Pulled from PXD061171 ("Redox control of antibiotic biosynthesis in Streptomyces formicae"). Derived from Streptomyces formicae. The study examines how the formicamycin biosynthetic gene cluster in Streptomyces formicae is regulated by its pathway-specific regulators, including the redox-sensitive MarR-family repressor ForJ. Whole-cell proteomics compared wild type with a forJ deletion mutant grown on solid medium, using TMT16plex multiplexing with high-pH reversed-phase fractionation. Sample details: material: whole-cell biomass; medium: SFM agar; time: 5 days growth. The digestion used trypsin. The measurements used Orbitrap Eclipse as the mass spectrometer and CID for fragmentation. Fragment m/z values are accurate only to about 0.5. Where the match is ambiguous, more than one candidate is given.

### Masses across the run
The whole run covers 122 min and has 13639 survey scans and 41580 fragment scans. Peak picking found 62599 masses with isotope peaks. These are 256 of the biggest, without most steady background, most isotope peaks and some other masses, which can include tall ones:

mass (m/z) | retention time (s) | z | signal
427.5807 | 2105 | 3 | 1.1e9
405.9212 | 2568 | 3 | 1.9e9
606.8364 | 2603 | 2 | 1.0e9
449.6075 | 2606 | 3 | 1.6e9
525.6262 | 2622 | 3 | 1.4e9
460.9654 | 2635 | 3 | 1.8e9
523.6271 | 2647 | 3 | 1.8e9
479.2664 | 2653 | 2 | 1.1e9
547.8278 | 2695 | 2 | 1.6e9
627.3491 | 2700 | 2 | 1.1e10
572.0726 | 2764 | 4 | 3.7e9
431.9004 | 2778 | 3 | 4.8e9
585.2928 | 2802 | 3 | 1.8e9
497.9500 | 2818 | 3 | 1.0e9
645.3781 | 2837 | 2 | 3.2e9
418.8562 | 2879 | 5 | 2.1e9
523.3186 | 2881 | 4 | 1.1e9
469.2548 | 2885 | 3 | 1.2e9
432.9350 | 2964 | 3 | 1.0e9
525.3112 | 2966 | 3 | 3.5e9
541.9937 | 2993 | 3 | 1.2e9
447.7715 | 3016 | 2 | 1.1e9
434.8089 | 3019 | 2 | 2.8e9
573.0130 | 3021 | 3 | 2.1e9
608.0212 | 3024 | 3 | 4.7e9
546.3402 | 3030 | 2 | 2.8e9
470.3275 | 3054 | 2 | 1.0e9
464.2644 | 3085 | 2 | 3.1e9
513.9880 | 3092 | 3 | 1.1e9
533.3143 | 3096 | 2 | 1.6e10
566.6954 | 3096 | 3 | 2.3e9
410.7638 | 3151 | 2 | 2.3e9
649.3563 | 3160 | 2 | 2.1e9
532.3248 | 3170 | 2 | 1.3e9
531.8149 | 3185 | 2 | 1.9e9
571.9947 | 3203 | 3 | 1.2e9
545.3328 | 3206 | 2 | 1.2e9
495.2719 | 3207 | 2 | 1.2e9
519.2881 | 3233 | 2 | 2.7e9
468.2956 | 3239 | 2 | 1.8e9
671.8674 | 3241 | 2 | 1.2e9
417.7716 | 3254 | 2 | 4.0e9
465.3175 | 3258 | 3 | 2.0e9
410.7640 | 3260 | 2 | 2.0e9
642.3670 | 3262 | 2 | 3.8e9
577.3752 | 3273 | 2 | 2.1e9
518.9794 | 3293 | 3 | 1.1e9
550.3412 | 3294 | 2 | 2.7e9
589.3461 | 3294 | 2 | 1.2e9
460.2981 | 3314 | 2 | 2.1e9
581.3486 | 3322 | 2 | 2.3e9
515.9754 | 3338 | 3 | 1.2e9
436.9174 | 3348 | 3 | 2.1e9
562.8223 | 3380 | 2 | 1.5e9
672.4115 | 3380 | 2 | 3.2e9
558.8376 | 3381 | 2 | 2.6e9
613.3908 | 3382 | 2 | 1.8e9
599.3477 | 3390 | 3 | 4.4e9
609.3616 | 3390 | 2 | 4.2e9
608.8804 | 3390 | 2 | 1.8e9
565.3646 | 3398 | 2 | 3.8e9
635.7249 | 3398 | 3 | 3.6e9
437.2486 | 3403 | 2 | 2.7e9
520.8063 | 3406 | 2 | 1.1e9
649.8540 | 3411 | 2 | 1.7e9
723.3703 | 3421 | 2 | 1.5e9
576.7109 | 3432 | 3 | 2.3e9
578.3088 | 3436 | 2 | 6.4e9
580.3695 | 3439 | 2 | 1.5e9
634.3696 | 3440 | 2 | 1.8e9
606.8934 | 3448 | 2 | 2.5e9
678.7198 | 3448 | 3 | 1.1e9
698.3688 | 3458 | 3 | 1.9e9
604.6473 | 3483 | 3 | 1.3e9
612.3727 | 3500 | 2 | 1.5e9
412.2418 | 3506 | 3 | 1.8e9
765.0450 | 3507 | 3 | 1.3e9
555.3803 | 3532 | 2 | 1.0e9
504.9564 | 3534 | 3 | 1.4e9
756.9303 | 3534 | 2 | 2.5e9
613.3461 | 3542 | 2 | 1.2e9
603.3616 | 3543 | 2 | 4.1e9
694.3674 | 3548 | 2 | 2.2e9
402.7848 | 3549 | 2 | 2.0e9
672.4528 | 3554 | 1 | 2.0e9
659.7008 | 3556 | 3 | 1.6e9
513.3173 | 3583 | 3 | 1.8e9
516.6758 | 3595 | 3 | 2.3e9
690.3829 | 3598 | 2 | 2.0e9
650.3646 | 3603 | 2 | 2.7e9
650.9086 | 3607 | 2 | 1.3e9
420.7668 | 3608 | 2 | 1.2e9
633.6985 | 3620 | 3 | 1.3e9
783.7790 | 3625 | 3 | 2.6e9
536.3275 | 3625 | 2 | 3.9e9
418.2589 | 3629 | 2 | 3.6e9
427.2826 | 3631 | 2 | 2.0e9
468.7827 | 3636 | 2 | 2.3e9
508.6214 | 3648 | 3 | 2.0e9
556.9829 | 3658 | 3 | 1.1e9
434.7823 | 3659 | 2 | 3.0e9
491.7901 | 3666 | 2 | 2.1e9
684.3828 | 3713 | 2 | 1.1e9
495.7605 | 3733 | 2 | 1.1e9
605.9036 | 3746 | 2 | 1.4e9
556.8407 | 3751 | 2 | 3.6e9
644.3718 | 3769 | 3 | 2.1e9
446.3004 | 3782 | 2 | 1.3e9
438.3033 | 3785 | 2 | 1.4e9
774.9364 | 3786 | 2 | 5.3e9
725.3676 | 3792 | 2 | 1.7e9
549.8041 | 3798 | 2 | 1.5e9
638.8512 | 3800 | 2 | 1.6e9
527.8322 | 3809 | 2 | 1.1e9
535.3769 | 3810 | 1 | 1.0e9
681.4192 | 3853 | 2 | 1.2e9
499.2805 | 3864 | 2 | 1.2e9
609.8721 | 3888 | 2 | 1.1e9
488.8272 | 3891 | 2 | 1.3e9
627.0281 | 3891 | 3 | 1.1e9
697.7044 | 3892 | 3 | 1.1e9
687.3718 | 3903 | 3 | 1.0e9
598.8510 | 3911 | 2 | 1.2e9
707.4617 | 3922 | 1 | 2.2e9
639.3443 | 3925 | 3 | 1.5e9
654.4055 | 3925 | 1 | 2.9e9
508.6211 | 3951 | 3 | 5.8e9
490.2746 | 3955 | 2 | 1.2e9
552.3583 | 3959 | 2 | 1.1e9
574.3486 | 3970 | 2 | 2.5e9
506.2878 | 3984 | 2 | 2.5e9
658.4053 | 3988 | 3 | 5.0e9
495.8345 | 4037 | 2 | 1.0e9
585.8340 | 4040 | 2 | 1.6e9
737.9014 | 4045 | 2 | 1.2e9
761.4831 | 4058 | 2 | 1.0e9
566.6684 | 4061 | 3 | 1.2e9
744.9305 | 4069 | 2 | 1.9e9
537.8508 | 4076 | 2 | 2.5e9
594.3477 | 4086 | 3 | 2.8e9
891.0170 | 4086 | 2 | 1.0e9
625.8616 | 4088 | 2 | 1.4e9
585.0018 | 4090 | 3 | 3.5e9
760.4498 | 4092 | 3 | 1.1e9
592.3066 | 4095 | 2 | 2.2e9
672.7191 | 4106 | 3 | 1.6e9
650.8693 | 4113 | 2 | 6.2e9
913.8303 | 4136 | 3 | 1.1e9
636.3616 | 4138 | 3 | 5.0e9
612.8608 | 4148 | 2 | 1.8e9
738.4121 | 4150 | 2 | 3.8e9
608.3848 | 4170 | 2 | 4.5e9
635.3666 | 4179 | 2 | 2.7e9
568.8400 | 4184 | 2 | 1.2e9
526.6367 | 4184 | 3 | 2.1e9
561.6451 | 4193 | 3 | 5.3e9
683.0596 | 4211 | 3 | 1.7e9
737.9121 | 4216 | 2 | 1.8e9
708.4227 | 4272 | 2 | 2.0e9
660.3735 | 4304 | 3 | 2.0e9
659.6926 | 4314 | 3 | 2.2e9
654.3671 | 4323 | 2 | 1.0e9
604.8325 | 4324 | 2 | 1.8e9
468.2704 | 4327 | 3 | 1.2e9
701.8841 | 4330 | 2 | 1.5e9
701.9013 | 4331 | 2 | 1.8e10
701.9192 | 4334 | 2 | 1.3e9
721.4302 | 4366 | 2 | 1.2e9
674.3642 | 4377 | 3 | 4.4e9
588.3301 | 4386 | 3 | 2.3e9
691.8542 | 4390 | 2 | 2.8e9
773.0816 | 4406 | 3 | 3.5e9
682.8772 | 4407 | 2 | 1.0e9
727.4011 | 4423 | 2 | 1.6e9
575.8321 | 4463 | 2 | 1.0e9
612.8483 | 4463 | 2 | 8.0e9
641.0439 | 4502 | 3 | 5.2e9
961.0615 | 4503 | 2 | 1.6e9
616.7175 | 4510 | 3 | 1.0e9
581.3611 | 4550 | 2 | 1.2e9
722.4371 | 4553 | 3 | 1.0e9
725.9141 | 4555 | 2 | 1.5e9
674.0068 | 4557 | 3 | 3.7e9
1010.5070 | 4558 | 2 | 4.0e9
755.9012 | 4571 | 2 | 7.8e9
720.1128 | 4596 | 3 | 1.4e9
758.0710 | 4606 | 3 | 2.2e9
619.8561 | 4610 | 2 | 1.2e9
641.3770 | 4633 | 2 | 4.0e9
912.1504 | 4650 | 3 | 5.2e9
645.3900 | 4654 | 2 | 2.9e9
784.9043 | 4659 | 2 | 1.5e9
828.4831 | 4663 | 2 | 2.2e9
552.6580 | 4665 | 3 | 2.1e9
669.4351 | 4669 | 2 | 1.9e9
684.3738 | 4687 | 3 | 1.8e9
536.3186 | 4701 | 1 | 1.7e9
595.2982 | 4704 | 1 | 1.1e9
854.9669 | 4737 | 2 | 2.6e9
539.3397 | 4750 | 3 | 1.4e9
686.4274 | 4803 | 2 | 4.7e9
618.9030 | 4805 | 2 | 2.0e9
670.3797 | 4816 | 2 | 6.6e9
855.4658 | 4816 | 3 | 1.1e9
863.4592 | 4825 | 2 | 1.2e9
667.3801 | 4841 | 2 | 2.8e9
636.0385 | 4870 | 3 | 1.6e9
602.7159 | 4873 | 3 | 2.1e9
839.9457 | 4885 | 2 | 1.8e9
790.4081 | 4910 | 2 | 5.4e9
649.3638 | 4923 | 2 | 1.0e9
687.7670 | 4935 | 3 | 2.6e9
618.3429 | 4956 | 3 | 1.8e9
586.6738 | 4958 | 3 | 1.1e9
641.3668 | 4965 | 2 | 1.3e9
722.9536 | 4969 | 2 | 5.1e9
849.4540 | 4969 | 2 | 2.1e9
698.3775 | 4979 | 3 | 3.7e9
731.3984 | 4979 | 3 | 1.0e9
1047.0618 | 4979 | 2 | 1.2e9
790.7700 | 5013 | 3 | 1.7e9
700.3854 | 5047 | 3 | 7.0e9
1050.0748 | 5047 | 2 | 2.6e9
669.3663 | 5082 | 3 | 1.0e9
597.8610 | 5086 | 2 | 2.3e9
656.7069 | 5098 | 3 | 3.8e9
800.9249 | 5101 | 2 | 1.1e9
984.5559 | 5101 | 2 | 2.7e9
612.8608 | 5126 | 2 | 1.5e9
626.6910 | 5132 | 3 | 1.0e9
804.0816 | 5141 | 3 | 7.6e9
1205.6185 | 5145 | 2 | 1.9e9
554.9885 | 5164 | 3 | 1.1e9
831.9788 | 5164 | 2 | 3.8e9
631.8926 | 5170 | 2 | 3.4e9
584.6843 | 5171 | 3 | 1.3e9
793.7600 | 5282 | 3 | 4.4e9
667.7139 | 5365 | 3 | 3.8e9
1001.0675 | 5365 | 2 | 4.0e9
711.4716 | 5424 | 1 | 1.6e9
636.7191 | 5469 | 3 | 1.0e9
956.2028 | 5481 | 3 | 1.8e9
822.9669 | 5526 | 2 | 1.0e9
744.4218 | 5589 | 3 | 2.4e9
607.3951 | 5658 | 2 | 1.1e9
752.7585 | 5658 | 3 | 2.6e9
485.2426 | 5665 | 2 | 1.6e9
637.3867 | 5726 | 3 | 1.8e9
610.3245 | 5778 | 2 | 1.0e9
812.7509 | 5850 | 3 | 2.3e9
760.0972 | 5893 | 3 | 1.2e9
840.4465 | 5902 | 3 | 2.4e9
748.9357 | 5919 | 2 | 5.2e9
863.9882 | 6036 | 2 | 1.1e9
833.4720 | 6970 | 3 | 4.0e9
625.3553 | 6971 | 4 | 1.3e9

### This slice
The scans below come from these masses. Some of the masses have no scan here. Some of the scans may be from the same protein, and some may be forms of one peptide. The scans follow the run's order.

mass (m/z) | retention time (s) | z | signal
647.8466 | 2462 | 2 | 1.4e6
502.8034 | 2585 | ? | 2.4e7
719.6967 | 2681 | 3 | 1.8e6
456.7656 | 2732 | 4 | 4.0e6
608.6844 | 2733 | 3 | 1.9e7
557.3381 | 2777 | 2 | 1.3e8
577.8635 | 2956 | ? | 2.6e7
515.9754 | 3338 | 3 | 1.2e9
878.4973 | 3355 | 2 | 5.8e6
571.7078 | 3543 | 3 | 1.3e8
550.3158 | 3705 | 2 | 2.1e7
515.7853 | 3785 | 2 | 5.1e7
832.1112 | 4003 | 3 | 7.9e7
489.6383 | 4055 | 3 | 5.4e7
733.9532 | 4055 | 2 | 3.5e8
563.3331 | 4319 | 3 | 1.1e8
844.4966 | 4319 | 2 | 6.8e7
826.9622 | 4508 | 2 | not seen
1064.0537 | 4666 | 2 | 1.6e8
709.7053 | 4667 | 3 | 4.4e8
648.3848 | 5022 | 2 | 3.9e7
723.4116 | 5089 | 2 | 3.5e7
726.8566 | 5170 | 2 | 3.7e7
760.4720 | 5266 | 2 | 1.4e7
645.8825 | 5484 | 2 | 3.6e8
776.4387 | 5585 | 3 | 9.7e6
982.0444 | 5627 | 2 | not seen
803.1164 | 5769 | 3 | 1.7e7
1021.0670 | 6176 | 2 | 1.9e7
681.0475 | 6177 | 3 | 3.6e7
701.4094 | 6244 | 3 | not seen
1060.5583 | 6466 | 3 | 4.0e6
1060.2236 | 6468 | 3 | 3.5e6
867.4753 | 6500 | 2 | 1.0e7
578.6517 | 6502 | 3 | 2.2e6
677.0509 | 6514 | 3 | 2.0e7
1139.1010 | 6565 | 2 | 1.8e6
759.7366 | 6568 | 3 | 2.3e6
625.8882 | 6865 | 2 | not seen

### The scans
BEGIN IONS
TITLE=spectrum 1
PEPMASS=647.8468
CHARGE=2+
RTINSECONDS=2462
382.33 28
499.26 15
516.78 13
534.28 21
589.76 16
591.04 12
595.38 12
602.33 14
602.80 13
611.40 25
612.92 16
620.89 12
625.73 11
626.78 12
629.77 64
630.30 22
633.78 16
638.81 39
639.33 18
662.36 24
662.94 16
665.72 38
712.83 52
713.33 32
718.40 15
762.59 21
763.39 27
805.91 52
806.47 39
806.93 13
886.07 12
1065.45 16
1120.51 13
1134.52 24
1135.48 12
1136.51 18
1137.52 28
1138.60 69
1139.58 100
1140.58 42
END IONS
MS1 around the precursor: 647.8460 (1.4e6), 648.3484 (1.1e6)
Ions assigned:
mz,ion
534.28,b3
718.40,b5
1120.51,b9
638.81,p-H2O^2
Possible sequences:
#1 (+304.21)-GATALC(+57.02)GGQR	25%
From: Succinate-semialdehyde dehydrogenase [NAD], Succinate-semialdehyde dehydrogenase [NAD(P)+] (KY5_7320c, A0A291QL97), if the peptide is right

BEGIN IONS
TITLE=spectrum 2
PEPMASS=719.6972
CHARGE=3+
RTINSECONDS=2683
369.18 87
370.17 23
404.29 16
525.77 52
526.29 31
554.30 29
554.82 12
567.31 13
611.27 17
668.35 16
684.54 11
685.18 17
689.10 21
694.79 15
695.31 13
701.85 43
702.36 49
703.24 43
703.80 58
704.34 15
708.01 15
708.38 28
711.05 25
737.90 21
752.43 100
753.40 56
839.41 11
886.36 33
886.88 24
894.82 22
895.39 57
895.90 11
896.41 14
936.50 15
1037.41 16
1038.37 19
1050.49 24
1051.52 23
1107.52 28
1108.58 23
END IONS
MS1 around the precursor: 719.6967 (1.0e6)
Ions assigned:
mz,ion
369.18,y3
554.30,y5
611.27,y6
668.35,y7
839.41,y9
525.77,y12^2
703.80,y17^2
404.29,b1
567.31,b2
752.43,b4
936.50,b6
895.39,b18^2
1050.49,y12 or b8
1107.52,y13 or b9
370.17,y3 iso1
753.40,b4 iso1
Possible sequences:
#1 (+304.21)-VYGQPSGGGPGGGNGGGQPPR	99%
From: Cell envelope-associated transcriptional attenuator LytR-CpsA-Psr (KY5_3213, A0A291Q945)

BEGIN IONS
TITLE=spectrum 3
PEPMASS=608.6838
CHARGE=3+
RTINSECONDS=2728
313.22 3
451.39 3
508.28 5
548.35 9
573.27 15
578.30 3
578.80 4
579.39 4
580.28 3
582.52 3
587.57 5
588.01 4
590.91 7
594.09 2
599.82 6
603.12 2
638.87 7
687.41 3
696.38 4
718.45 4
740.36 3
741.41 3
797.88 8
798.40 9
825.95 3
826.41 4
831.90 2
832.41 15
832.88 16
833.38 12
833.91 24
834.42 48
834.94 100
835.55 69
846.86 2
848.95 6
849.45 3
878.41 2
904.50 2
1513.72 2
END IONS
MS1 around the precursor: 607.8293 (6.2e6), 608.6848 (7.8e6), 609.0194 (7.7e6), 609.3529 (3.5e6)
Ions assigned:
mz,ion
451.39,y1
548.35,y2
832.41,y4
696.38,y10^2
718.45,b5
878.41,b6
638.87,b10^2
Possible sequences:
#1 (+304.21)-GATALC(+57.02)GGQRPK(+304.21)	90%
From: Succinate-semialdehyde dehydrogenase [NAD], Succinate-semialdehyde dehydrogenase [NAD(P)+] (KY5_7320c, A0A291QL97)

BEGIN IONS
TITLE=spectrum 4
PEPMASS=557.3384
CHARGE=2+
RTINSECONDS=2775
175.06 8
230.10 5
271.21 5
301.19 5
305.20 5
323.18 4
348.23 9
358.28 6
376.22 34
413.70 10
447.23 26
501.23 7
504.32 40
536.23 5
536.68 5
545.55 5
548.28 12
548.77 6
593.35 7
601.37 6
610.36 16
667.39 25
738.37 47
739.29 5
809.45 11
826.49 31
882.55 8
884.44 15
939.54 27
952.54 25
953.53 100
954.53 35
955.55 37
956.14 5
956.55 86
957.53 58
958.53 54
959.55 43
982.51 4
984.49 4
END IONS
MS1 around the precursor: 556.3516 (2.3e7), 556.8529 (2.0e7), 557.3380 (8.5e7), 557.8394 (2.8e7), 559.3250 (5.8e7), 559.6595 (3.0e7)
Ions assigned:
mz,ion
175.06,y1
610.36,y5
667.39,y6
738.37,y7
376.22,b1
447.23,b2
504.32,b3
601.37,b4
826.49,b6
939.54,b7
271.21,y2-NH3
593.35,y5-NH3
809.45,b6-NH3
348.23,a1
548.28,p-H2O^2
739.29,y7 iso1
Possible sequences:
#1 (+304.21)-AAGPPQIR	99%
From: FAD binding domain-containing protein (J4032_31695, A0ABY3WRZ8)

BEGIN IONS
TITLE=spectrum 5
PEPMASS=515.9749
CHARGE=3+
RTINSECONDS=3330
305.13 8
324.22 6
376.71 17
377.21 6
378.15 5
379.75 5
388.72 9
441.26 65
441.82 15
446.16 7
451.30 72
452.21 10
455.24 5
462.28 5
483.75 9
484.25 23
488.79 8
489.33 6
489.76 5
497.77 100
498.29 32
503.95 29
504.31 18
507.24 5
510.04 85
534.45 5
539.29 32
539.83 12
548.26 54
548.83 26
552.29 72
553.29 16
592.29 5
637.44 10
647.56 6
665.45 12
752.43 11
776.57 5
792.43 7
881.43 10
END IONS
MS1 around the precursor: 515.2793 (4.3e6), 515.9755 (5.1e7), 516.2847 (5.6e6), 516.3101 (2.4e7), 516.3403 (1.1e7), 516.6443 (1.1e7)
Ions assigned:
mz,ion
451.30,y1
552.29,y2
305.13,y3^2
441.82,y6^2
497.77,b7^2
534.45,y2-H2O
592.29,y3-NH3
488.79,b7-H2O^2
548.26,b8^2 or y8^2
510.04,p-H2O^3
553.29,y2 iso1
Possible sequences:
#1 (+304.21)-FLVDASGTK(+304.21)	50%
From: Type VII secretion protein EccB (eccB, A0ABY3WGD0), if the peptide is right

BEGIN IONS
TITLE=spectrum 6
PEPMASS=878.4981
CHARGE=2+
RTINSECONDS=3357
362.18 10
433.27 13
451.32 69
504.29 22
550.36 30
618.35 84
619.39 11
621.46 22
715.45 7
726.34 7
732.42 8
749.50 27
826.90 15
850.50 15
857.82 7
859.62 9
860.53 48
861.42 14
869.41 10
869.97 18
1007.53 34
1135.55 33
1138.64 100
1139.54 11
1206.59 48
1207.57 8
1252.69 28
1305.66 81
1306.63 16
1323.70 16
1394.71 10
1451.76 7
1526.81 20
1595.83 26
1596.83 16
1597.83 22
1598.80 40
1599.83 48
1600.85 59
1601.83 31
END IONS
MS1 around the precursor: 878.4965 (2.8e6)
Ions assigned:
mz,ion
451.32,y1
550.36,y2
621.46,y3
749.50,y4
1138.64,y7
1252.69,y8
1323.70,y9
1394.71,y10
362.18,b1
433.27,b2
504.29,b3
618.35,b4
715.45,b5
1007.53,b7
1135.55,b8
1206.59,b9
1305.66,b10
732.42,y4-NH3
850.50,a6
860.53,b6-H2O or y5-H2O
869.41,p-H2O^2
619.39,b4 iso1
1139.54,y7 iso1
1207.57,b9 iso1
1306.63,b10 iso1
Possible sequences:
#1 (+304.21)-GAANPYEQAVK(+304.21)	99%
From: Transglutaminase-like enzyme, putative cysteine protease (KY5_2076, A0A291Q6M9)

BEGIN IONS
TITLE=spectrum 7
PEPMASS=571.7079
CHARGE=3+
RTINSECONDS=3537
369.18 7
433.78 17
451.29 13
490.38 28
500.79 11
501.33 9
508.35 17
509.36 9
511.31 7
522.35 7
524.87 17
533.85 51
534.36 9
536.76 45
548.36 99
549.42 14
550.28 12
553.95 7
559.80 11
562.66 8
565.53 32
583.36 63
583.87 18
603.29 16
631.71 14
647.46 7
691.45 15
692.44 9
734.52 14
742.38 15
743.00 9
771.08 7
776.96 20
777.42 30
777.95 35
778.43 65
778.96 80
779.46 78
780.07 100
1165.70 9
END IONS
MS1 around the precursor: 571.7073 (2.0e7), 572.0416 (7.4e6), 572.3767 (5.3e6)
Ions assigned:
mz,ion
451.29,y1
548.36,y2
647.46,y3
734.52,y4
369.18,b1^2
433.78,b2^2
490.38,b3^2
533.85,b4^2
1165.70,b5
583.36,b5^2
631.71,b6^2
524.87,b4-H2O^2
549.42,y2 iso1
Possible sequences:
#1 (+304.21)-K(+304.21)ELSVPK(+304.21)	99%
From: Putative ABC transporter ATP-binding protein (KY5_7779, A0A291QMP8)

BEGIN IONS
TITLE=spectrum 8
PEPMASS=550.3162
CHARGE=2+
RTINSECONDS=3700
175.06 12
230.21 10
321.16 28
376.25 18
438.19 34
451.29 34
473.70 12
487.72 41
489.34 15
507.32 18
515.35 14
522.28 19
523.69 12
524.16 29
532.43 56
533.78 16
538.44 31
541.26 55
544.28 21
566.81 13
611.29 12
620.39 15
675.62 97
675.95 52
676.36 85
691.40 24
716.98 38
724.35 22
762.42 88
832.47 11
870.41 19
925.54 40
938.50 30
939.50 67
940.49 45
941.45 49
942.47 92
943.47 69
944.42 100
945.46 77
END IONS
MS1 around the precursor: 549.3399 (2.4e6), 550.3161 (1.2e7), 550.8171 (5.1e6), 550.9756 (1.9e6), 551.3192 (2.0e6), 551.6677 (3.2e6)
Ions assigned:
mz,ion
175.06,y1
611.29,y5
724.35,y6
376.25,b1
489.34,b2
620.39,b3
691.40,b4
762.42,b5
925.54,b6
321.16,y2-NH3
541.26,p-H2O^2
Possible sequences:
#1 (+304.21)-ALMAAYR	99%
From: Zinc protease (KY5_5973, A0A291QH06)

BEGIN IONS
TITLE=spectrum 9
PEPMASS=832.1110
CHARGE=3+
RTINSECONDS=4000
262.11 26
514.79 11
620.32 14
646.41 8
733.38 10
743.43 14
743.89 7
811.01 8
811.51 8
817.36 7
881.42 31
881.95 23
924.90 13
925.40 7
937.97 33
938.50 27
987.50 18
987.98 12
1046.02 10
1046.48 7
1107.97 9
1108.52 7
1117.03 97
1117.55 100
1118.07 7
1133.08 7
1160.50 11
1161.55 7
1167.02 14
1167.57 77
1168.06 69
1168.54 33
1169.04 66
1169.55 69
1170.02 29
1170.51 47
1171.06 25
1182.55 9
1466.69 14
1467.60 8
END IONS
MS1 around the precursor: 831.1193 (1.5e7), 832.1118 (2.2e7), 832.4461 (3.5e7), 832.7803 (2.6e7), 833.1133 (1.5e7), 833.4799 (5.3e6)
Ions assigned:
mz,ion
262.11,y2
620.32,y6
733.38,y7
1466.69,y15
924.90,y18^2
1046.02,y20^2
646.41,b3
514.79,b6^2
743.43,b12^2
881.42,b14^2
937.97,b15^2
987.50,b16^2
1117.55,b19^2
1160.50,b20^2
1107.97,b19-H2O^2
1467.60,y15 iso1
Possible sequences:
#1 (+304.21)-VIERPEGGAGTNYLIVGSDSR	90%
From: Cell envelope-associated transcriptional attenuator LytR-CpsA-Psr (KY5_3213, A0A291Q945)

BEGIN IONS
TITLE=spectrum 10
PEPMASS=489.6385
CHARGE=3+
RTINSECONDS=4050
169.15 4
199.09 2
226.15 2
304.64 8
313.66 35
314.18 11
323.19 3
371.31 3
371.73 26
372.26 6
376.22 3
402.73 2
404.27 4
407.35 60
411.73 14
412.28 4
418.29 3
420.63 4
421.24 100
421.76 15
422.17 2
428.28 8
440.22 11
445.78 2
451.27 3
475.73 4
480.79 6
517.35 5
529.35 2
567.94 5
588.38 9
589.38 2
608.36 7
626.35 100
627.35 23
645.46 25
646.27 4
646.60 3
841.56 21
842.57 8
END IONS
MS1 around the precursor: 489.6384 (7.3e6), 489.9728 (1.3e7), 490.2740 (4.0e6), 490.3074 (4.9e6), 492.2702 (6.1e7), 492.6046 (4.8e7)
Ions assigned:
mz,ion
428.28,y4
529.35,y5
626.35,y6
313.66,y6^2
411.73,y8^2
440.22,y9^2
475.73,y10^2
404.27,b1
517.35,b2
588.38,b3
645.46,b4
371.73,b5^2
841.56,b6
421.24,b6^2
608.36,y6-H2O
304.64,y6-H2O^2
402.73,y8-H2O^2
376.22,a1
589.38,b3 iso1
627.35,y6 iso1
646.27,b4 iso1
842.57,b6 iso1
Possible sequences:
#1 (+304.21)-VIAGPVPTPVGR	99%
From: Lactoylglutathione lyase-related lyase (KY5_6837c, A0A291QK87)

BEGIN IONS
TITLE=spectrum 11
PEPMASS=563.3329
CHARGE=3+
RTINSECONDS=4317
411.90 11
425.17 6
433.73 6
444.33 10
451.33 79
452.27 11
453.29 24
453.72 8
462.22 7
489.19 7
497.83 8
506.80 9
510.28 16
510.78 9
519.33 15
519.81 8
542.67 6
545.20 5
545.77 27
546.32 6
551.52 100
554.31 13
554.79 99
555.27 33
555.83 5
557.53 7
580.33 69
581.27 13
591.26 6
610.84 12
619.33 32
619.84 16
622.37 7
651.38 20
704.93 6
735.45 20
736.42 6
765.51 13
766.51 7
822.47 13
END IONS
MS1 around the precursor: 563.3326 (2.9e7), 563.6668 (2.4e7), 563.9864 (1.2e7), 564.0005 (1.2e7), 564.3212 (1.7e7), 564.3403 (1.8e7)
Ions assigned:
mz,ion
451.33,y1
580.33,y2
651.38,y3
765.51,y4
433.73,y5^2
622.37,b3
735.45,b4
822.47,b5
411.90,b5^2
462.22,b6^2
519.33,b7^2
554.79,b8^2
619.84,b9^2
453.29,b6-H2O^2
510.28,b7-H2O^2
545.77,b8-H2O^2
581.27,y2 iso1
736.42,b4 iso1
766.51,y4 iso1
Possible sequences:
#1 (+304.21)-FVALSTNAEK(+304.21)	99%
From: Glucose-6-phosphate isomerase (pgi, A0A291Q622)

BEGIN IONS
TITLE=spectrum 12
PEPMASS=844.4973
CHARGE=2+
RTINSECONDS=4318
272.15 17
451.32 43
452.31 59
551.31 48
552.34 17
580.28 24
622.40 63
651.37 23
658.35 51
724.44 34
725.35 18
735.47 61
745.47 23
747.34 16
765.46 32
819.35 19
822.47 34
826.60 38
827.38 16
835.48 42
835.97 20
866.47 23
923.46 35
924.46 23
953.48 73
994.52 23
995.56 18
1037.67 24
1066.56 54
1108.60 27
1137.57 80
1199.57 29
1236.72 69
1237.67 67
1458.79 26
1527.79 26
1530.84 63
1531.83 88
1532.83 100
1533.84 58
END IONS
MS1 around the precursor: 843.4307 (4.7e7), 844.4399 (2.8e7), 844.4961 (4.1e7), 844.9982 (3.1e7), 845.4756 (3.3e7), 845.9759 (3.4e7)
Same neutral mass as scan 11, in a different charge state and at about the same time. Recurring here: scan 11's b3, b4, b5, y1, y2, y3 and y4.
Ions assigned:
mz,ion
451.32,y1
580.28,y2
651.37,y3
765.46,y4
866.47,y5
953.48,y6
1066.56,y7
1137.57,y8
1236.72,y9
452.31,b1
551.31,b2
622.40,b3
735.47,b4
822.47,b5
923.46,b6
1037.67,b7
1108.60,b8
747.34,y4-H2O
835.48,p-H2O^2
552.34,b2 iso1
924.46,b6 iso1
Possible sequences:
#1 (+304.21)-FVALSTNAEK(+304.21)	99%
From: Glucose-6-phosphate isomerase (pgi, A0A291Q622)

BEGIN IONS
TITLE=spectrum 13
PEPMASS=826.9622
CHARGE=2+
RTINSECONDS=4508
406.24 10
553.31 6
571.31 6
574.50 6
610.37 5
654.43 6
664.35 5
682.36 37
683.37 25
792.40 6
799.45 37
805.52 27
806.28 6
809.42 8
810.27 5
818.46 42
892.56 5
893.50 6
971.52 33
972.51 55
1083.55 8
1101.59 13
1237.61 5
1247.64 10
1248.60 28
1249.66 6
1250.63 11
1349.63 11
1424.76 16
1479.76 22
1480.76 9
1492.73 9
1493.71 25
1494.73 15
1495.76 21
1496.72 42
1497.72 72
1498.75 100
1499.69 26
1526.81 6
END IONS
Ions assigned:
mz,ion
971.52,y9
1247.64,y11
406.24,b1
553.31,b2
682.36,b3
892.56,b5
1349.63,b10
571.31,y5-H2O
1083.55,y10-NH3
664.35,b3-H2O
654.43,a3
Possible sequences:
#1 (+304.21)-TFEPLTATAIER	90%
From: Succinate-semialdehyde dehydrogenase [NAD], Succinate-semialdehyde dehydrogenase [NAD(P)+] (KY5_7320c, A0A291QL97)

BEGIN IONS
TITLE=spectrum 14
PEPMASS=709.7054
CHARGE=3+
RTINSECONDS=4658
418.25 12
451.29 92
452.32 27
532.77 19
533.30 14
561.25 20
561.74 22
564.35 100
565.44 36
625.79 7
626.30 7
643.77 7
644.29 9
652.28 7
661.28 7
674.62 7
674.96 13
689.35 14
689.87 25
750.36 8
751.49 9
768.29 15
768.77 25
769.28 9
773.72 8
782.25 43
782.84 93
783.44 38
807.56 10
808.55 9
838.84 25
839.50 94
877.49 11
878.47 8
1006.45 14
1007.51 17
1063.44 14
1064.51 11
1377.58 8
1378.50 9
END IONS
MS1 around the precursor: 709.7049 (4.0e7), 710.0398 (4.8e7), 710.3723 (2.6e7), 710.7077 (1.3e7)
Ions assigned:
mz,ion
451.29,y1
564.35,y2
750.36,y3
807.56,y4
1064.51,y6
533.30,y6^2
561.74,y7^2
626.30,y8^2
418.25,b1
877.49,b6
1006.45,b7
1063.44,b8
661.28,b10^2
1377.58,b11
689.35,b11^2
782.84,b12^2
838.84,b13^2
452.32,y1 iso1
565.44,y2 iso1
878.47,b6 iso1
Possible sequences:
#1 (+304.21)-LSEGGEEGPC(+57.02)GWLK(+304.21)	99%
From: 3-demethylubiquinone-9 3-methyltransferase (KY5_0286, A0A291Q1D8)

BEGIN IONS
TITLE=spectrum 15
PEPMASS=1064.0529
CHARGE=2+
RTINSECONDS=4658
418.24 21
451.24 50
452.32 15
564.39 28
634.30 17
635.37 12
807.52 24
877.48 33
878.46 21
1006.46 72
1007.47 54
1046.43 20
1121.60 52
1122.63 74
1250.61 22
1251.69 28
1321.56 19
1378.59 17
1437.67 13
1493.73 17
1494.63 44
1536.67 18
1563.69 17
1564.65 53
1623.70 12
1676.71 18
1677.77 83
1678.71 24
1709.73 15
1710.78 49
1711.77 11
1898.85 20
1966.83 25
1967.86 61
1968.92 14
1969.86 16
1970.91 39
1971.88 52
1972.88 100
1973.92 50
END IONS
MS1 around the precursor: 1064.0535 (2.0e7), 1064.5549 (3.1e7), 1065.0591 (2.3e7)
Same neutral mass as scan 14, in a different charge state and at about the same time. Recurring here: scan 14's b1, b6, b7, y1, y2 and y4.
Ions assigned:
mz,ion
451.24,y1
564.39,y2
807.52,y4
1121.60,y7
1250.61,y8
1493.73,y11
1709.73,y13
418.24,b1
634.30,b3
877.48,b6
1006.46,b7
1563.69,b12
1676.71,b13
1046.43,b8-NH3 or y6-H2O
452.32,y1 iso1
878.46,b6 iso1
1007.47,b7 iso1
Possible sequences:
#1 (+304.21)-LSEGGEEGPC(+57.02)GWLK(+304.21)	99%
From: 3-demethylubiquinone-9 3-methyltransferase (KY5_0286, A0A291Q1D8)

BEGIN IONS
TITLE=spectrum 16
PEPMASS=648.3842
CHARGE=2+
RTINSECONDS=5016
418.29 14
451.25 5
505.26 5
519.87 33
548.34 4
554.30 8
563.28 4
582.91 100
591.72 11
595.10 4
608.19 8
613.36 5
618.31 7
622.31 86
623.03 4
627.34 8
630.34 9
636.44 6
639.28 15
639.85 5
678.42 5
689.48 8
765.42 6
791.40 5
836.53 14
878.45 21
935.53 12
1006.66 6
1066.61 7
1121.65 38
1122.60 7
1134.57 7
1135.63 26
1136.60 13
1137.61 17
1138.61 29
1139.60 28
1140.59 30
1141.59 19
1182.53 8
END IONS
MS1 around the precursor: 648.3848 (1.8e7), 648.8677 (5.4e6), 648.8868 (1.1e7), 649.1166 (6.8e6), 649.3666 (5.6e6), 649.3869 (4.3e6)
Ions assigned:
mz,ion
678.42,y6
791.40,y7
878.45,y8
418.29,b1
505.26,b2
618.31,b3
689.48,b4
836.53,b5
935.53,b6
1006.66,b7
1121.65,b8
639.28,p-H2O^2
1122.60,b8 iso1
Possible sequences:
#1 (+304.21)-LSLAFVADR	99%
From: Nudix hydrolase domain-containing protein (KY5_7331c, A0A291QKW1)

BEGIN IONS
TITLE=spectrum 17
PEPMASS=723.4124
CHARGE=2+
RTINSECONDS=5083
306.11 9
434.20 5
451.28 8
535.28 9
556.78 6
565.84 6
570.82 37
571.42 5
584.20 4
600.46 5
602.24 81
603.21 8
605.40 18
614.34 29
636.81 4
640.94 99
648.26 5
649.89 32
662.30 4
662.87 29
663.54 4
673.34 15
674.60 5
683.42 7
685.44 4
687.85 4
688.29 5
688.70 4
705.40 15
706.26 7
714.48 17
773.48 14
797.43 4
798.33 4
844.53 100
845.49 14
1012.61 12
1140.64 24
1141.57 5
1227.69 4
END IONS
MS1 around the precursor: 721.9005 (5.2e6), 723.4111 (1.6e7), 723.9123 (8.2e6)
Ions assigned:
mz,ion
306.11,y3
434.20,y5
602.24,y7
673.34,y8
773.48,b4
844.53,b5
1012.61,b7
1140.64,b9
1227.69,b10
584.20,y7-H2O
714.48,p-H2O^2
603.21,y7 iso1
845.49,b5 iso1
1141.57,b9 iso1
Possible sequences:
#1 (+304.21)-ILELAPAGASAE	90%
From: UDP-glucose 6-dehydrogenase (KY5_3218c, A0A291Q9N8)

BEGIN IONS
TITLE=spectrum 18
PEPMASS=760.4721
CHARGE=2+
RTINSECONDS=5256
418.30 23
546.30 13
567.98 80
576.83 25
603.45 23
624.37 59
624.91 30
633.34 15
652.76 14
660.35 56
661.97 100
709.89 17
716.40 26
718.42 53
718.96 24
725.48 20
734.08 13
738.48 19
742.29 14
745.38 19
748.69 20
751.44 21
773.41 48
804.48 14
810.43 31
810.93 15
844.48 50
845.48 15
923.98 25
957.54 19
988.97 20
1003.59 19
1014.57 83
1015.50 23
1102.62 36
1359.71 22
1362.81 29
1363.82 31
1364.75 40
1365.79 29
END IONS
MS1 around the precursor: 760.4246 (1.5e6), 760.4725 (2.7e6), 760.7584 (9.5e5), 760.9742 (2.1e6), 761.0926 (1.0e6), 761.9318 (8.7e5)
Ions assigned:
mz,ion
716.40,y6
1003.59,y9
1102.62,y10
418.30,b1
804.48,b5
751.44,p-H2O^2
Possible sequences:
#1 (+304.21)-LVTGETLTLLR	60%
From: Glucose-6-phosphate isomerase (pgi, A0A291Q622), if the peptide is right

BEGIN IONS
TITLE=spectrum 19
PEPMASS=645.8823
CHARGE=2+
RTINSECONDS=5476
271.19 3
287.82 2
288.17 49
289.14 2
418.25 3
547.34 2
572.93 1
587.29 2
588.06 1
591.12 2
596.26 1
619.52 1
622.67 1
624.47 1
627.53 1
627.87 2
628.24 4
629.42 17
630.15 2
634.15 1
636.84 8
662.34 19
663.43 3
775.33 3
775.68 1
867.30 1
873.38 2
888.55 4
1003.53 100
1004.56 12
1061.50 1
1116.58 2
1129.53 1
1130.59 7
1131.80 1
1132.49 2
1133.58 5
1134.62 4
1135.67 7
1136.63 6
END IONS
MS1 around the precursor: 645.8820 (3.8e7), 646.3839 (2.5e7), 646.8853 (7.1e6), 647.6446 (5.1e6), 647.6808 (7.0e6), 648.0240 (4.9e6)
Ions assigned:
mz,ion
288.17,y2
629.42,y5
418.25,b1
547.34,b2
662.34,b3
775.33,b4
888.55,b5
1003.53,b6
1116.58,b7
271.19,y2-NH3
636.84,p-H2O^2
663.43,b3 iso1
1004.56,b6 iso1
Possible sequences:
#1 (+304.21)-LEDLIDLR	99%
From: AC2 (Proteasome assembly chaperone) family (KY5_1492, A0A291Q420)

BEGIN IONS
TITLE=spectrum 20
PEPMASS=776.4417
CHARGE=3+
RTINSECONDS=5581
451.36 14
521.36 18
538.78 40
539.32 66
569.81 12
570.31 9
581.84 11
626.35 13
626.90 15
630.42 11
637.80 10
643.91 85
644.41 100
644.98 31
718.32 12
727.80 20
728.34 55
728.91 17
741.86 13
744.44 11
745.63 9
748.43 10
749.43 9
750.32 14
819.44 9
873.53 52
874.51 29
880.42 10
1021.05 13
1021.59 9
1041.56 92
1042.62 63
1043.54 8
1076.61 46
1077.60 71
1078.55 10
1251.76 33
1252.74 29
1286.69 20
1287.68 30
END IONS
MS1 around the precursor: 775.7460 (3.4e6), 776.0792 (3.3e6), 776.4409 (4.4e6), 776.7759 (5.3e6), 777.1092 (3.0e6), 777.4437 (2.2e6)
Ions assigned:
mz,ion
718.32,y6
819.44,y7
1076.61,y9
538.78,y9^2
1286.69,y11
643.91,y11^2
728.34,y13^2
630.42,b3
744.44,b4
873.53,b5
1041.56,b7
521.36,b7^2
1251.76,b9
626.35,b9^2
1021.05,b16^2
1077.60,b17^2
874.51,b5 iso1
1042.62,b7 iso1
1252.74,b9 iso1
Possible sequences:
#1 (+304.21)-LVLNEPAPLPC(+57.02)TPYGIIR	90%
From: Bifunctional protein FolD (folD, A0A291QER5)

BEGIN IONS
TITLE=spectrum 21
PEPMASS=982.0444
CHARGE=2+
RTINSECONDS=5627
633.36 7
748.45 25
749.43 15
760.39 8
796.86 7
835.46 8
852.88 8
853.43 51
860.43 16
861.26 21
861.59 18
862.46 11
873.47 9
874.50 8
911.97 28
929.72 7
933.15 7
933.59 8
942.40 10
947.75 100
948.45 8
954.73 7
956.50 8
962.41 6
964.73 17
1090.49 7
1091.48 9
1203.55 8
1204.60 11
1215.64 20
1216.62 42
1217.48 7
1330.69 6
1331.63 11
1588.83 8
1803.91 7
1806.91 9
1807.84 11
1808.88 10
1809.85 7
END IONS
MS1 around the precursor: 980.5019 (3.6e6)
Ions assigned:
mz,ion
760.39,y6
873.47,y7
1215.64,y11
1330.69,y12
633.36,b4
748.45,b5
1090.49,b9
1203.55,b10
933.59,a8
749.43,b5 iso1
Possible sequences:
#1 (+304.21)-ASAVDGVGELPVEFLR	75%
From: Nudix hydrolase domain-containing protein (KY5_7331c, A0A291QKW1), if the peptide is right

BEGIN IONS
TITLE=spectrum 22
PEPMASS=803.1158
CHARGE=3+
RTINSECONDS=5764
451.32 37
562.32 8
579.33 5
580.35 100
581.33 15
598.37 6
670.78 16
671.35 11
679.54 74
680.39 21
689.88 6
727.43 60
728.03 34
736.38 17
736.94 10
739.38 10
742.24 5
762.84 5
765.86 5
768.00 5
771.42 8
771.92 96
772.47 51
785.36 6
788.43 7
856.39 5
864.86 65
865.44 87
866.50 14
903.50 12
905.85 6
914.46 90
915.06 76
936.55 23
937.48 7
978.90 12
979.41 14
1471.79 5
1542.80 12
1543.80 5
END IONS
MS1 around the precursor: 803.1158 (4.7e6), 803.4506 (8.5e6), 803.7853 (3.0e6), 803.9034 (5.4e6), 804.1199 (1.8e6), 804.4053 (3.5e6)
Ions assigned:
mz,ion
451.32,y1
580.35,y2
679.54,y3
865.44,y4
936.55,y5
788.43,b5
903.50,b6
1471.79,b11
736.38,b11^2
1542.80,b12
771.92,b12^2
864.86,b13^2
914.46,b14^2
979.41,b15^2
562.32,y2-H2O
670.78,b10-H2O^2
727.43,b11-H2O^2
762.84,b12-H2O^2
581.33,y2 iso1
680.39,y3 iso1
866.50,y4 iso1
937.48,y5 iso1
1543.80,b12 iso1
Possible sequences:
#1 (+304.21)-VVGDIDPEQTLAWVEK(+304.21)	99%
From: Zinc protease (KY5_5973, A0A291QH06)

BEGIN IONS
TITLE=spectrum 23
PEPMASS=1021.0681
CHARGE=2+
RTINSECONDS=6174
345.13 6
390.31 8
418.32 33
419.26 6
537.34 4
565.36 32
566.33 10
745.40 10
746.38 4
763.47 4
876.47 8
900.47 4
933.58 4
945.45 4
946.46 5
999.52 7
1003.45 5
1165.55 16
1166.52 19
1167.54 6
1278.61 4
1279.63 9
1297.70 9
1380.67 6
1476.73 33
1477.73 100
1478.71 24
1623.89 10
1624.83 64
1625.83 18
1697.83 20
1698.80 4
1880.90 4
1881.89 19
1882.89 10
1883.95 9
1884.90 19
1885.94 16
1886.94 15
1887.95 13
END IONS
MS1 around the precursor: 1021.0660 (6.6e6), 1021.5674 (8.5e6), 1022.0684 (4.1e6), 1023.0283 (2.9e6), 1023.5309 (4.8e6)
Ions assigned:
mz,ion
345.13,y3
945.45,y9
1165.55,y11
1476.73,y14
1623.89,y15
418.32,b1
565.36,b2
763.47,b4
876.47,b5
933.58,b6
1279.63,b9-NH3
1380.67,b10-NH3
390.31,a1
537.34,a2
745.40,y7 or b4-H2O
419.26,b1 iso1
566.33,b2 iso1
Possible sequences:
#1 (+304.21)-LFPTLGYAETALDAVR	99%
From: UDP-glucose 6-dehydrogenase (KY5_3218c, A0A291Q9N8)

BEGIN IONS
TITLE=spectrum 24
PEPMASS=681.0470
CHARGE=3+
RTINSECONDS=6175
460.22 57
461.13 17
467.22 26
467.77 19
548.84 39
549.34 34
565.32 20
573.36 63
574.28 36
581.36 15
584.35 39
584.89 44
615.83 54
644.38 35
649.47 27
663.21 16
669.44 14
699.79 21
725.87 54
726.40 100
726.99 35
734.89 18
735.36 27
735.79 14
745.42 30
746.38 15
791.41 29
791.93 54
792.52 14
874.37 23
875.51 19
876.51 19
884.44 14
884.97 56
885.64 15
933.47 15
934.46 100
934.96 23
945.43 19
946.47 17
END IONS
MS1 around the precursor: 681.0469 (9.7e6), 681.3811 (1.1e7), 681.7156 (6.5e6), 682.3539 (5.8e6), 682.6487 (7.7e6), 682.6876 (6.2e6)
The same neutral mass as scan 23, at another charge and at about the same time. Shared peaks include scan 23's b2, b6 and y9.
Ions assigned:
mz,ion
460.22,y4
573.36,y5
644.38,y6
745.42,y7
874.37,y8
945.43,y9
565.32,b2
933.47,b6
584.35,b8^2
734.89,b11^2
791.93,b12^2
884.97,b14^2
934.46,b15^2
725.87,b11-H2O^2
461.13,y4 iso1
746.38,y7 iso1
Possible sequences:
#1 (+304.21)-LFPTLGYAETALDAVR	99%
From: UDP-glucose 6-dehydrogenase (KY5_3218c, A0A291Q9N8)

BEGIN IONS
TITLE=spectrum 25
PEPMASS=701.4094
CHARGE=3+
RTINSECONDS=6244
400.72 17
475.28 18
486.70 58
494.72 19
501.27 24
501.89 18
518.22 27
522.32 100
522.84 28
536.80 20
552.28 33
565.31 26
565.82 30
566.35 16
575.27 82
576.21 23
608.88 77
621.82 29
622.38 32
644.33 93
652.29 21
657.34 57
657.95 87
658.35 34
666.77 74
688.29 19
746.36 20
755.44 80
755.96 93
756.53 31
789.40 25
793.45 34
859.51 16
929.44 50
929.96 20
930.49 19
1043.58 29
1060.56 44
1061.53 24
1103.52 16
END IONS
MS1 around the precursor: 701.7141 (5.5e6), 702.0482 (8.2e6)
Ions assigned:
mz,ion
518.22,y4
575.27,y5
688.29,y6
789.40,y7
536.80,b9^2
565.82,b10^2
622.38,b11^2
657.34,b12^2
793.45,b15^2
755.44,b14-H2O^2
576.21,y5 iso1
Possible sequences:
#1 (+304.21)-ITAVAIGAAGLATLGDDLR	90%
From: N-acetylglucosamine kinase of eukaryotic type (KY5_0968, A0A291Q3B5)

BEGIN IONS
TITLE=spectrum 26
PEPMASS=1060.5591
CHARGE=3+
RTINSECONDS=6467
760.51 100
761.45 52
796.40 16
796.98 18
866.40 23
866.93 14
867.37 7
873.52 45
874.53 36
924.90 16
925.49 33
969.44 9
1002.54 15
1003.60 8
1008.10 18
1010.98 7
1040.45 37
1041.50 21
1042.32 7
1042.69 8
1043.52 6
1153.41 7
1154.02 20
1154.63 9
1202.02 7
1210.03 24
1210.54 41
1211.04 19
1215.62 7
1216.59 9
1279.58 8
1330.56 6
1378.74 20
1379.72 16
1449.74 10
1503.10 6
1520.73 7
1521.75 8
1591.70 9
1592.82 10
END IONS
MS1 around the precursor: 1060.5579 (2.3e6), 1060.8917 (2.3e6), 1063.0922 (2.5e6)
Ions assigned:
mz,ion
760.51,y6
873.52,y7
1002.54,y8
1215.62,y11
1330.56,y12
969.44,b6
1040.45,b7
1279.58,b10
1378.74,b11
1449.74,b12
1520.73,b13
1591.70,b14
796.40,b14^2
924.90,b17^2
1010.98,b19^2
1154.02,b22^2
1210.54,b23^2
1503.10,b28^2
866.40,b16-H2O^2
761.45,y6 iso1
1003.60,y8 iso1
1041.50,b7 iso1
1379.72,b11 iso1
1521.75,b13 iso1
1592.82,b14 iso1
Possible sequences:
#1 (+304.21)-TDAVDYAPAAVAAASAVDGVGELPVEFLR at M+1	90%
From: Nudix hydrolase domain-containing protein (KY5_7331c, A0A291QKW1)

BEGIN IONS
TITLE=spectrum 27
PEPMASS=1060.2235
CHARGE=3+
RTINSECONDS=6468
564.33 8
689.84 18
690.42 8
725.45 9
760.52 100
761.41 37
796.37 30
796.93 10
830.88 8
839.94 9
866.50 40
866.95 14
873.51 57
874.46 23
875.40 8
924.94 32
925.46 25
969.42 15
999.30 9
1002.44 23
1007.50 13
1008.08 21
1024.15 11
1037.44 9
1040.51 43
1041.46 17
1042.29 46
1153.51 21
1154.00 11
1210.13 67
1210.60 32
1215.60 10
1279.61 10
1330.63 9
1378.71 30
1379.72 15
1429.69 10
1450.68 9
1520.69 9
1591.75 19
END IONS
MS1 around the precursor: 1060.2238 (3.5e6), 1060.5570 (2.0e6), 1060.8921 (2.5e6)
Ions assigned:
mz,ion
564.33,y4
760.52,y6
873.51,y7
1002.44,y8
1215.60,y11
1330.63,y12
1429.69,y13
969.42,b6
1040.51,b7
1279.61,b10
1378.71,b11
689.84,b11^2
725.45,b12^2
1520.69,b13
1591.75,b14
796.37,b14^2
839.94,b15^2
924.94,b17^2
1153.51,b22^2
1210.13,b23^2
830.88,b15-H2O^2
866.50,b16-H2O^2
761.41,y6 iso1
874.46,y7 iso1
1041.46,b7 iso1
1379.72,b11 iso1
Possible sequences:
#1 (+304.21)-TDAVDYAPAAVAAASAVDGVGELPVEFLR	90%
From: Nudix hydrolase domain-containing protein (KY5_7331c, A0A291QKW1)

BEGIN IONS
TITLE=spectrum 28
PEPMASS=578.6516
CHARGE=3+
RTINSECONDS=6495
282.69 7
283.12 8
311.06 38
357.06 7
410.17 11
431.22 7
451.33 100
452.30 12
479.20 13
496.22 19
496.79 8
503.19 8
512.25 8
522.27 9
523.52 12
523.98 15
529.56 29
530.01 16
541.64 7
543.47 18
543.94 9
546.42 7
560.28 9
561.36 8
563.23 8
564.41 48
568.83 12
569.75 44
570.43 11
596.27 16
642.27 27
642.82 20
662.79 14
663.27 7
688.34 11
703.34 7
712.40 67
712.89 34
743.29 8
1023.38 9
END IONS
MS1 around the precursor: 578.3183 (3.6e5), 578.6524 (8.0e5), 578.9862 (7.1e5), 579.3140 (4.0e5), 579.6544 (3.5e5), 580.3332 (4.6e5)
Ions assigned:
mz,ion
451.33,y1
564.41,y2
282.69,y2^2
496.22,y6^2
569.75,y7^2
662.79,y9^2
712.40,y10^2
311.06,b2
410.17,b3
596.27,b5
743.29,b6
642.27,b11^2
546.42,y2-H2O
703.34,y10-H2O^2
479.20,b4-H2O
512.25,b9-H2O^2
283.12,a2
452.30,y1 iso1
Possible sequences:
#1 FYVSVFPNSEIK(+304.21)	99%
From: 3-demethylubiquinone-9 3-methyltransferase (KY5_0286, A0A291Q1D8)

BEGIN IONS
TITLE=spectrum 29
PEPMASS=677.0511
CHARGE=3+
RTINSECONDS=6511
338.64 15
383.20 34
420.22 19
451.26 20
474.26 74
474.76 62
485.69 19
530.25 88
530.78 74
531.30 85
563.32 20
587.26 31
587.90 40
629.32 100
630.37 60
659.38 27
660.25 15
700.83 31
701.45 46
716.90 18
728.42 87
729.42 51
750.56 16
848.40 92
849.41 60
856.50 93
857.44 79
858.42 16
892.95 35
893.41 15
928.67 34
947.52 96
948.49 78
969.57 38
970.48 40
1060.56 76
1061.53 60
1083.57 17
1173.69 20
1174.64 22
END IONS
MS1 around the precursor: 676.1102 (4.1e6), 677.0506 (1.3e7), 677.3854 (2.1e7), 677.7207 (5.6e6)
Ions assigned:
mz,ion
383.20,y3
530.25,y4
629.32,y5
728.42,y6
856.50,y7
969.57,y8
485.69,y8^2
563.32,b2
338.64,b3^2
848.40,b5
947.52,b6
1060.56,b7
530.78,b7^2
1173.69,b8
587.26,b8^2
700.83,b10^2
750.56,b11^2
892.95,b13^2
659.38,b3-NH3
420.22,y7-NH3^2 or y7-H2O^2
660.25,b3-NH3 iso1
729.42,y6 iso1
849.41,b5 iso1
1061.53,b7 iso1
Possible sequences:
#1 (+304.21)-EELGDVLLQVVFHAR	99%
From: Nucleoside triphosphate pyrophosphohydrolase MazG (KY5_3298c, A0A291Q9W7)

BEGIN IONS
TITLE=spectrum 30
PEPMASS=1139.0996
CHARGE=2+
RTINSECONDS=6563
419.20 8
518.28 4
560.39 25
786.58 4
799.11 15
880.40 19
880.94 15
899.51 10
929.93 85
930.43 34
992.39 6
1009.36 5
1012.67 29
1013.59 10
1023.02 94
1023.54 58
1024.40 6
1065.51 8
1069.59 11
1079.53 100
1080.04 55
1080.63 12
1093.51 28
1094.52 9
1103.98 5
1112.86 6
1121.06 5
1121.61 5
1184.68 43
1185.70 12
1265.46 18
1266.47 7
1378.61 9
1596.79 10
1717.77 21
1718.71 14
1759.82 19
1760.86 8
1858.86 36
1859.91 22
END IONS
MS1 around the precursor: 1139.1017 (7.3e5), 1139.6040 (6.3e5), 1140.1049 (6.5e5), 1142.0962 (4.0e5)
Ions assigned:
mz,ion
518.28,y4
1093.51,y9
1265.46,y11
1378.61,y12
1717.77,y15
560.39,b3
786.58,b5
899.51,b6
1012.67,b7
1069.59,b8
1184.68,b9
1596.79,b13
1759.82,b14
1858.86,b15
419.20,y3 or a2
1013.59,b7 iso1
1094.52,y9 iso1
1185.70,b9 iso1
1266.47,y11 iso1
1718.71,y15 iso1
1760.86,b14 iso1
1859.91,b15 iso1
Possible sequences:
#1 (+304.21)-AALPELLGDPEDAYVWIT	99%
From: Putative ABC transporter ATP-binding protein (KY5_7779, A0A291QMP8)

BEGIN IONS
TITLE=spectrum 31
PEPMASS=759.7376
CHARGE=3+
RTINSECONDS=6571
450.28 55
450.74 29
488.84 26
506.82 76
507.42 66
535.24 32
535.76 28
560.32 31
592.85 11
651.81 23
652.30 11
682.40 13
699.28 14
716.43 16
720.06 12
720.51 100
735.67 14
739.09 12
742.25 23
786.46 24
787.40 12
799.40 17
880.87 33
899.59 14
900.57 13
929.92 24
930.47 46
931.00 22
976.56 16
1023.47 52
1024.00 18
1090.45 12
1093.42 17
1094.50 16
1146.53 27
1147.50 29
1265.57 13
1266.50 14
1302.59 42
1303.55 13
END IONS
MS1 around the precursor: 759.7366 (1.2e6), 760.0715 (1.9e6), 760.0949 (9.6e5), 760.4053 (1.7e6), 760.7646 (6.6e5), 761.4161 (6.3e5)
The same neutral mass as scan 30, at another charge and at about the same time. The peaks in common include that scan's b3, b5, b6, y9 and y11.
Ions assigned:
mz,ion
1093.42,y9
1265.57,y11
560.32,b3
786.46,b5
899.59,b6
450.28,b6^2
506.82,b7^2
535.24,b8^2
592.85,b9^2
799.40,b13^2
880.87,b14^2
930.47,b15^2
1023.47,b16^2
787.40,b5 iso1
Possible sequences:
#1 (+304.21)-AALPELLGDPEDAYVWIT	90%
From: Putative ABC transporter ATP-binding protein (KY5_7779, A0A291QMP8)

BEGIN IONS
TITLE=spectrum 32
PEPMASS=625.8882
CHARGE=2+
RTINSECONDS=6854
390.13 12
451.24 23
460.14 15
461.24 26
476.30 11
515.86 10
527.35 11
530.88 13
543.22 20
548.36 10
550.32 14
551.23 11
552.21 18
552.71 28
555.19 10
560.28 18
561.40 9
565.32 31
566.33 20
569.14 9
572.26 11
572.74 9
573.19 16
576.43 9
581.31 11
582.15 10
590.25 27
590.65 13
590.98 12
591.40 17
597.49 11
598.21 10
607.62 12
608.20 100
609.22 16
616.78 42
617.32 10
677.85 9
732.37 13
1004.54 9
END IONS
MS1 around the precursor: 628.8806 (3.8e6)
Ions assigned: nothing assigned
Possible sequences: no peptide assigned

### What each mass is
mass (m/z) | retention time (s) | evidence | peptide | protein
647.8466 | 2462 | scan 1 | (+304.21)-GATALC(+57.02)GGQR (only a guess) | Succinate-semialdehyde dehydrogenase [NAD], Succinate-semialdehyde dehydrogenase [NAD(P)+] (A0A291QL97), if the peptide is right
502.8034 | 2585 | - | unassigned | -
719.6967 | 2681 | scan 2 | (+304.21)-VYGQPSGGGPGGGNGGGQPPR | Cell envelope-associated transcriptional attenuator LytR-CpsA-Psr (A0A291Q945)
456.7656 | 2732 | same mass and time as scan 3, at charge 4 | (+304.21)-GATALC(+57.02)GGQRPK(+304.21) | Succinate-semialdehyde dehydrogenase [NAD], Succinate-semialdehyde dehydrogenase [NAD(P)+] (A0A291QL97)
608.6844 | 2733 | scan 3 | (+304.21)-GATALC(+57.02)GGQRPK(+304.21) | Succinate-semialdehyde dehydrogenase [NAD], Succinate-semialdehyde dehydrogenase [NAD(P)+] (A0A291QL97)
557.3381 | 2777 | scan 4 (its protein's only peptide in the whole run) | (+304.21)-AAGPPQIR | FAD binding domain-containing protein (A0ABY3WRZ8) (rests on one peptide)
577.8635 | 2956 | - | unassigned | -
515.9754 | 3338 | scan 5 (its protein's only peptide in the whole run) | (+304.21)-FLVDASGTK(+304.21) (uncertain) | eccB, if the peptide is right (rests on one peptide)
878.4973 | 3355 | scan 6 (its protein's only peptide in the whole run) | (+304.21)-GAANPYEQAVK(+304.21) | Transglutaminase-like enzyme, putative cysteine protease (A0A291Q6M9) (rests on one peptide)
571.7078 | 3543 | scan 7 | (+304.21)-K(+304.21)ELSVPK(+304.21) | Putative ABC transporter ATP-binding protein (A0A291QMP8)
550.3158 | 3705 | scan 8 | (+304.21)-ALMAAYR | Zinc protease (A0A291QH06)
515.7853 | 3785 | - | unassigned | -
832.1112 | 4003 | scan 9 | (+304.21)-VIERPEGGAGTNYLIVGSDSR | Cell envelope-associated transcriptional attenuator LytR-CpsA-Psr (A0A291Q945)
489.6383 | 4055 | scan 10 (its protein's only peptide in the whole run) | (+304.21)-VIAGPVPTPVGR | Lactoylglutathione lyase-related lyase (A0A291QK87) (rests on one peptide)
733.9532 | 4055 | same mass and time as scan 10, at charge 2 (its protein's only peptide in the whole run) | (+304.21)-VIAGPVPTPVGR | Lactoylglutathione lyase-related lyase (A0A291QK87) (rests on one peptide)
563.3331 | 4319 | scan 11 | (+304.21)-FVALSTNAEK(+304.21) | pgi
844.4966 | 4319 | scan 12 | (+304.21)-FVALSTNAEK(+304.21) | pgi
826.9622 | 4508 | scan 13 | (+304.21)-TFEPLTATAIER | Succinate-semialdehyde dehydrogenase [NAD], Succinate-semialdehyde dehydrogenase [NAD(P)+] (A0A291QL97)
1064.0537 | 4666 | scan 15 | (+304.21)-LSEGGEEGPC(+57.02)GWLK(+304.21) | 3-demethylubiquinone-9 3-methyltransferase (A0A291Q1D8)
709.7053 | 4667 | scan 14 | (+304.21)-LSEGGEEGPC(+57.02)GWLK(+304.21) | 3-demethylubiquinone-9 3-methyltransferase (A0A291Q1D8)
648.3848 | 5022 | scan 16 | (+304.21)-LSLAFVADR | Nudix hydrolase domain-containing protein (A0A291QKW1)
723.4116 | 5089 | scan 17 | (+304.21)-ILELAPAGASAE | UDP-glucose 6-dehydrogenase (A0A291Q9N8)
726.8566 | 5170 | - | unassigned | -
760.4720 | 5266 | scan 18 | (+304.21)-LVTGETLTLLR (uncertain) | pgi, if the peptide is right
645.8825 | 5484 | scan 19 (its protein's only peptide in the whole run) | (+304.21)-LEDLIDLR | AC2 (Proteasome assembly chaperone) family (A0A291Q420) (rests on one peptide)
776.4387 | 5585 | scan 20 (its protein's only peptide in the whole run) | (+304.21)-LVLNEPAPLPC(+57.02)TPYGIIR | folD (rests on one peptide)
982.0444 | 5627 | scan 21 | (+304.21)-ASAVDGVGELPVEFLR (uncertain) | Nudix hydrolase domain-containing protein (A0A291QKW1), if the peptide is right
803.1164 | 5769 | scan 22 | (+304.21)-VVGDIDPEQTLAWVEK(+304.21) | Zinc protease (A0A291QH06)
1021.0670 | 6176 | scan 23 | (+304.21)-LFPTLGYAETALDAVR | UDP-glucose 6-dehydrogenase (A0A291Q9N8)
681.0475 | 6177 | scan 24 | (+304.21)-LFPTLGYAETALDAVR | UDP-glucose 6-dehydrogenase (A0A291Q9N8)
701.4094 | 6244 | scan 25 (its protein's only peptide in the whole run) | (+304.21)-ITAVAIGAAGLATLGDDLR | N-acetylglucosamine kinase of eukaryotic type (A0A291Q3B5) (rests on one peptide)
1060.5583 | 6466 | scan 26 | (+304.21)-TDAVDYAPAAVAAASAVDGVGELPVEFLR at M+1 | Nudix hydrolase domain-containing protein (A0A291QKW1)
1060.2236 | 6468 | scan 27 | (+304.21)-TDAVDYAPAAVAAASAVDGVGELPVEFLR | Nudix hydrolase domain-containing protein (A0A291QKW1)
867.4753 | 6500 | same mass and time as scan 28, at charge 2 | FYVSVFPNSEIK(+304.21) | 3-demethylubiquinone-9 3-methyltransferase (A0A291Q1D8)
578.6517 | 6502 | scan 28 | FYVSVFPNSEIK(+304.21) | 3-demethylubiquinone-9 3-methyltransferase (A0A291Q1D8)
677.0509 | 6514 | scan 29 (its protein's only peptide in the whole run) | (+304.21)-EELGDVLLQVVFHAR | Nucleoside triphosphate pyrophosphohydrolase MazG (A0A291Q9W7) (rests on one peptide)
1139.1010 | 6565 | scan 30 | (+304.21)-AALPELLGDPEDAYVWIT | Putative ABC transporter ATP-binding protein (A0A291QMP8)
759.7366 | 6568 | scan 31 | (+304.21)-AALPELLGDPEDAYVWIT | Putative ABC transporter ATP-binding protein (A0A291QMP8)
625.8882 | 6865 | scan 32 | unassigned | -

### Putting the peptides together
- Scans 2 and 9: 2 peptides of Cell envelope-associated transcriptional attenuator LytR-CpsA-Psr (KY5_3213, A0A291Q945). These scans cover residues 103-123 and 170-190 of its 453 residues.
- Scans 3 and 13: 2 peptides of Succinate-semialdehyde dehydrogenase [NAD], Succinate-semialdehyde dehydrogenase [NAD(P)+] (KY5_7320c, A0A291QL97). These scans cover residues 16-27 and 330-341 of its 468 residues. Scan 1 may belong here too.
- Scans 7, 30 and 31: 2 peptides of Putative ABC transporter ATP-binding protein (KY5_7779, A0A291QMP8). These scans cover residues 194-211 and 226-232 of its 243 residues.
- Scans 8 and 22: 2 peptides of Zinc protease (KY5_5973, A0A291QH06). These scans cover residues 208-223 and 262-268 of its 450 residues.
- Scans 14, 15 and 28: 2 peptides of 3-demethylubiquinone-9 3-methyltransferase (KY5_0286, A0A291Q1D8). These scans cover residues 20-31 and 93-106 of its 158 residues.
- Scans 16, 26 and 27: 2 peptides of Nudix hydrolase domain-containing protein (KY5_7331c, A0A291QKW1). These scans cover residues 63-91 and 114-122 of its 368 residues. Scan 21 may belong here too.
- Scans 17, 23 and 24: 2 peptides of UDP-glucose 6-dehydrogenase (KY5_3218c, A0A291Q9N8). These scans cover residues 142-153 and 374-389 of its 447 residues.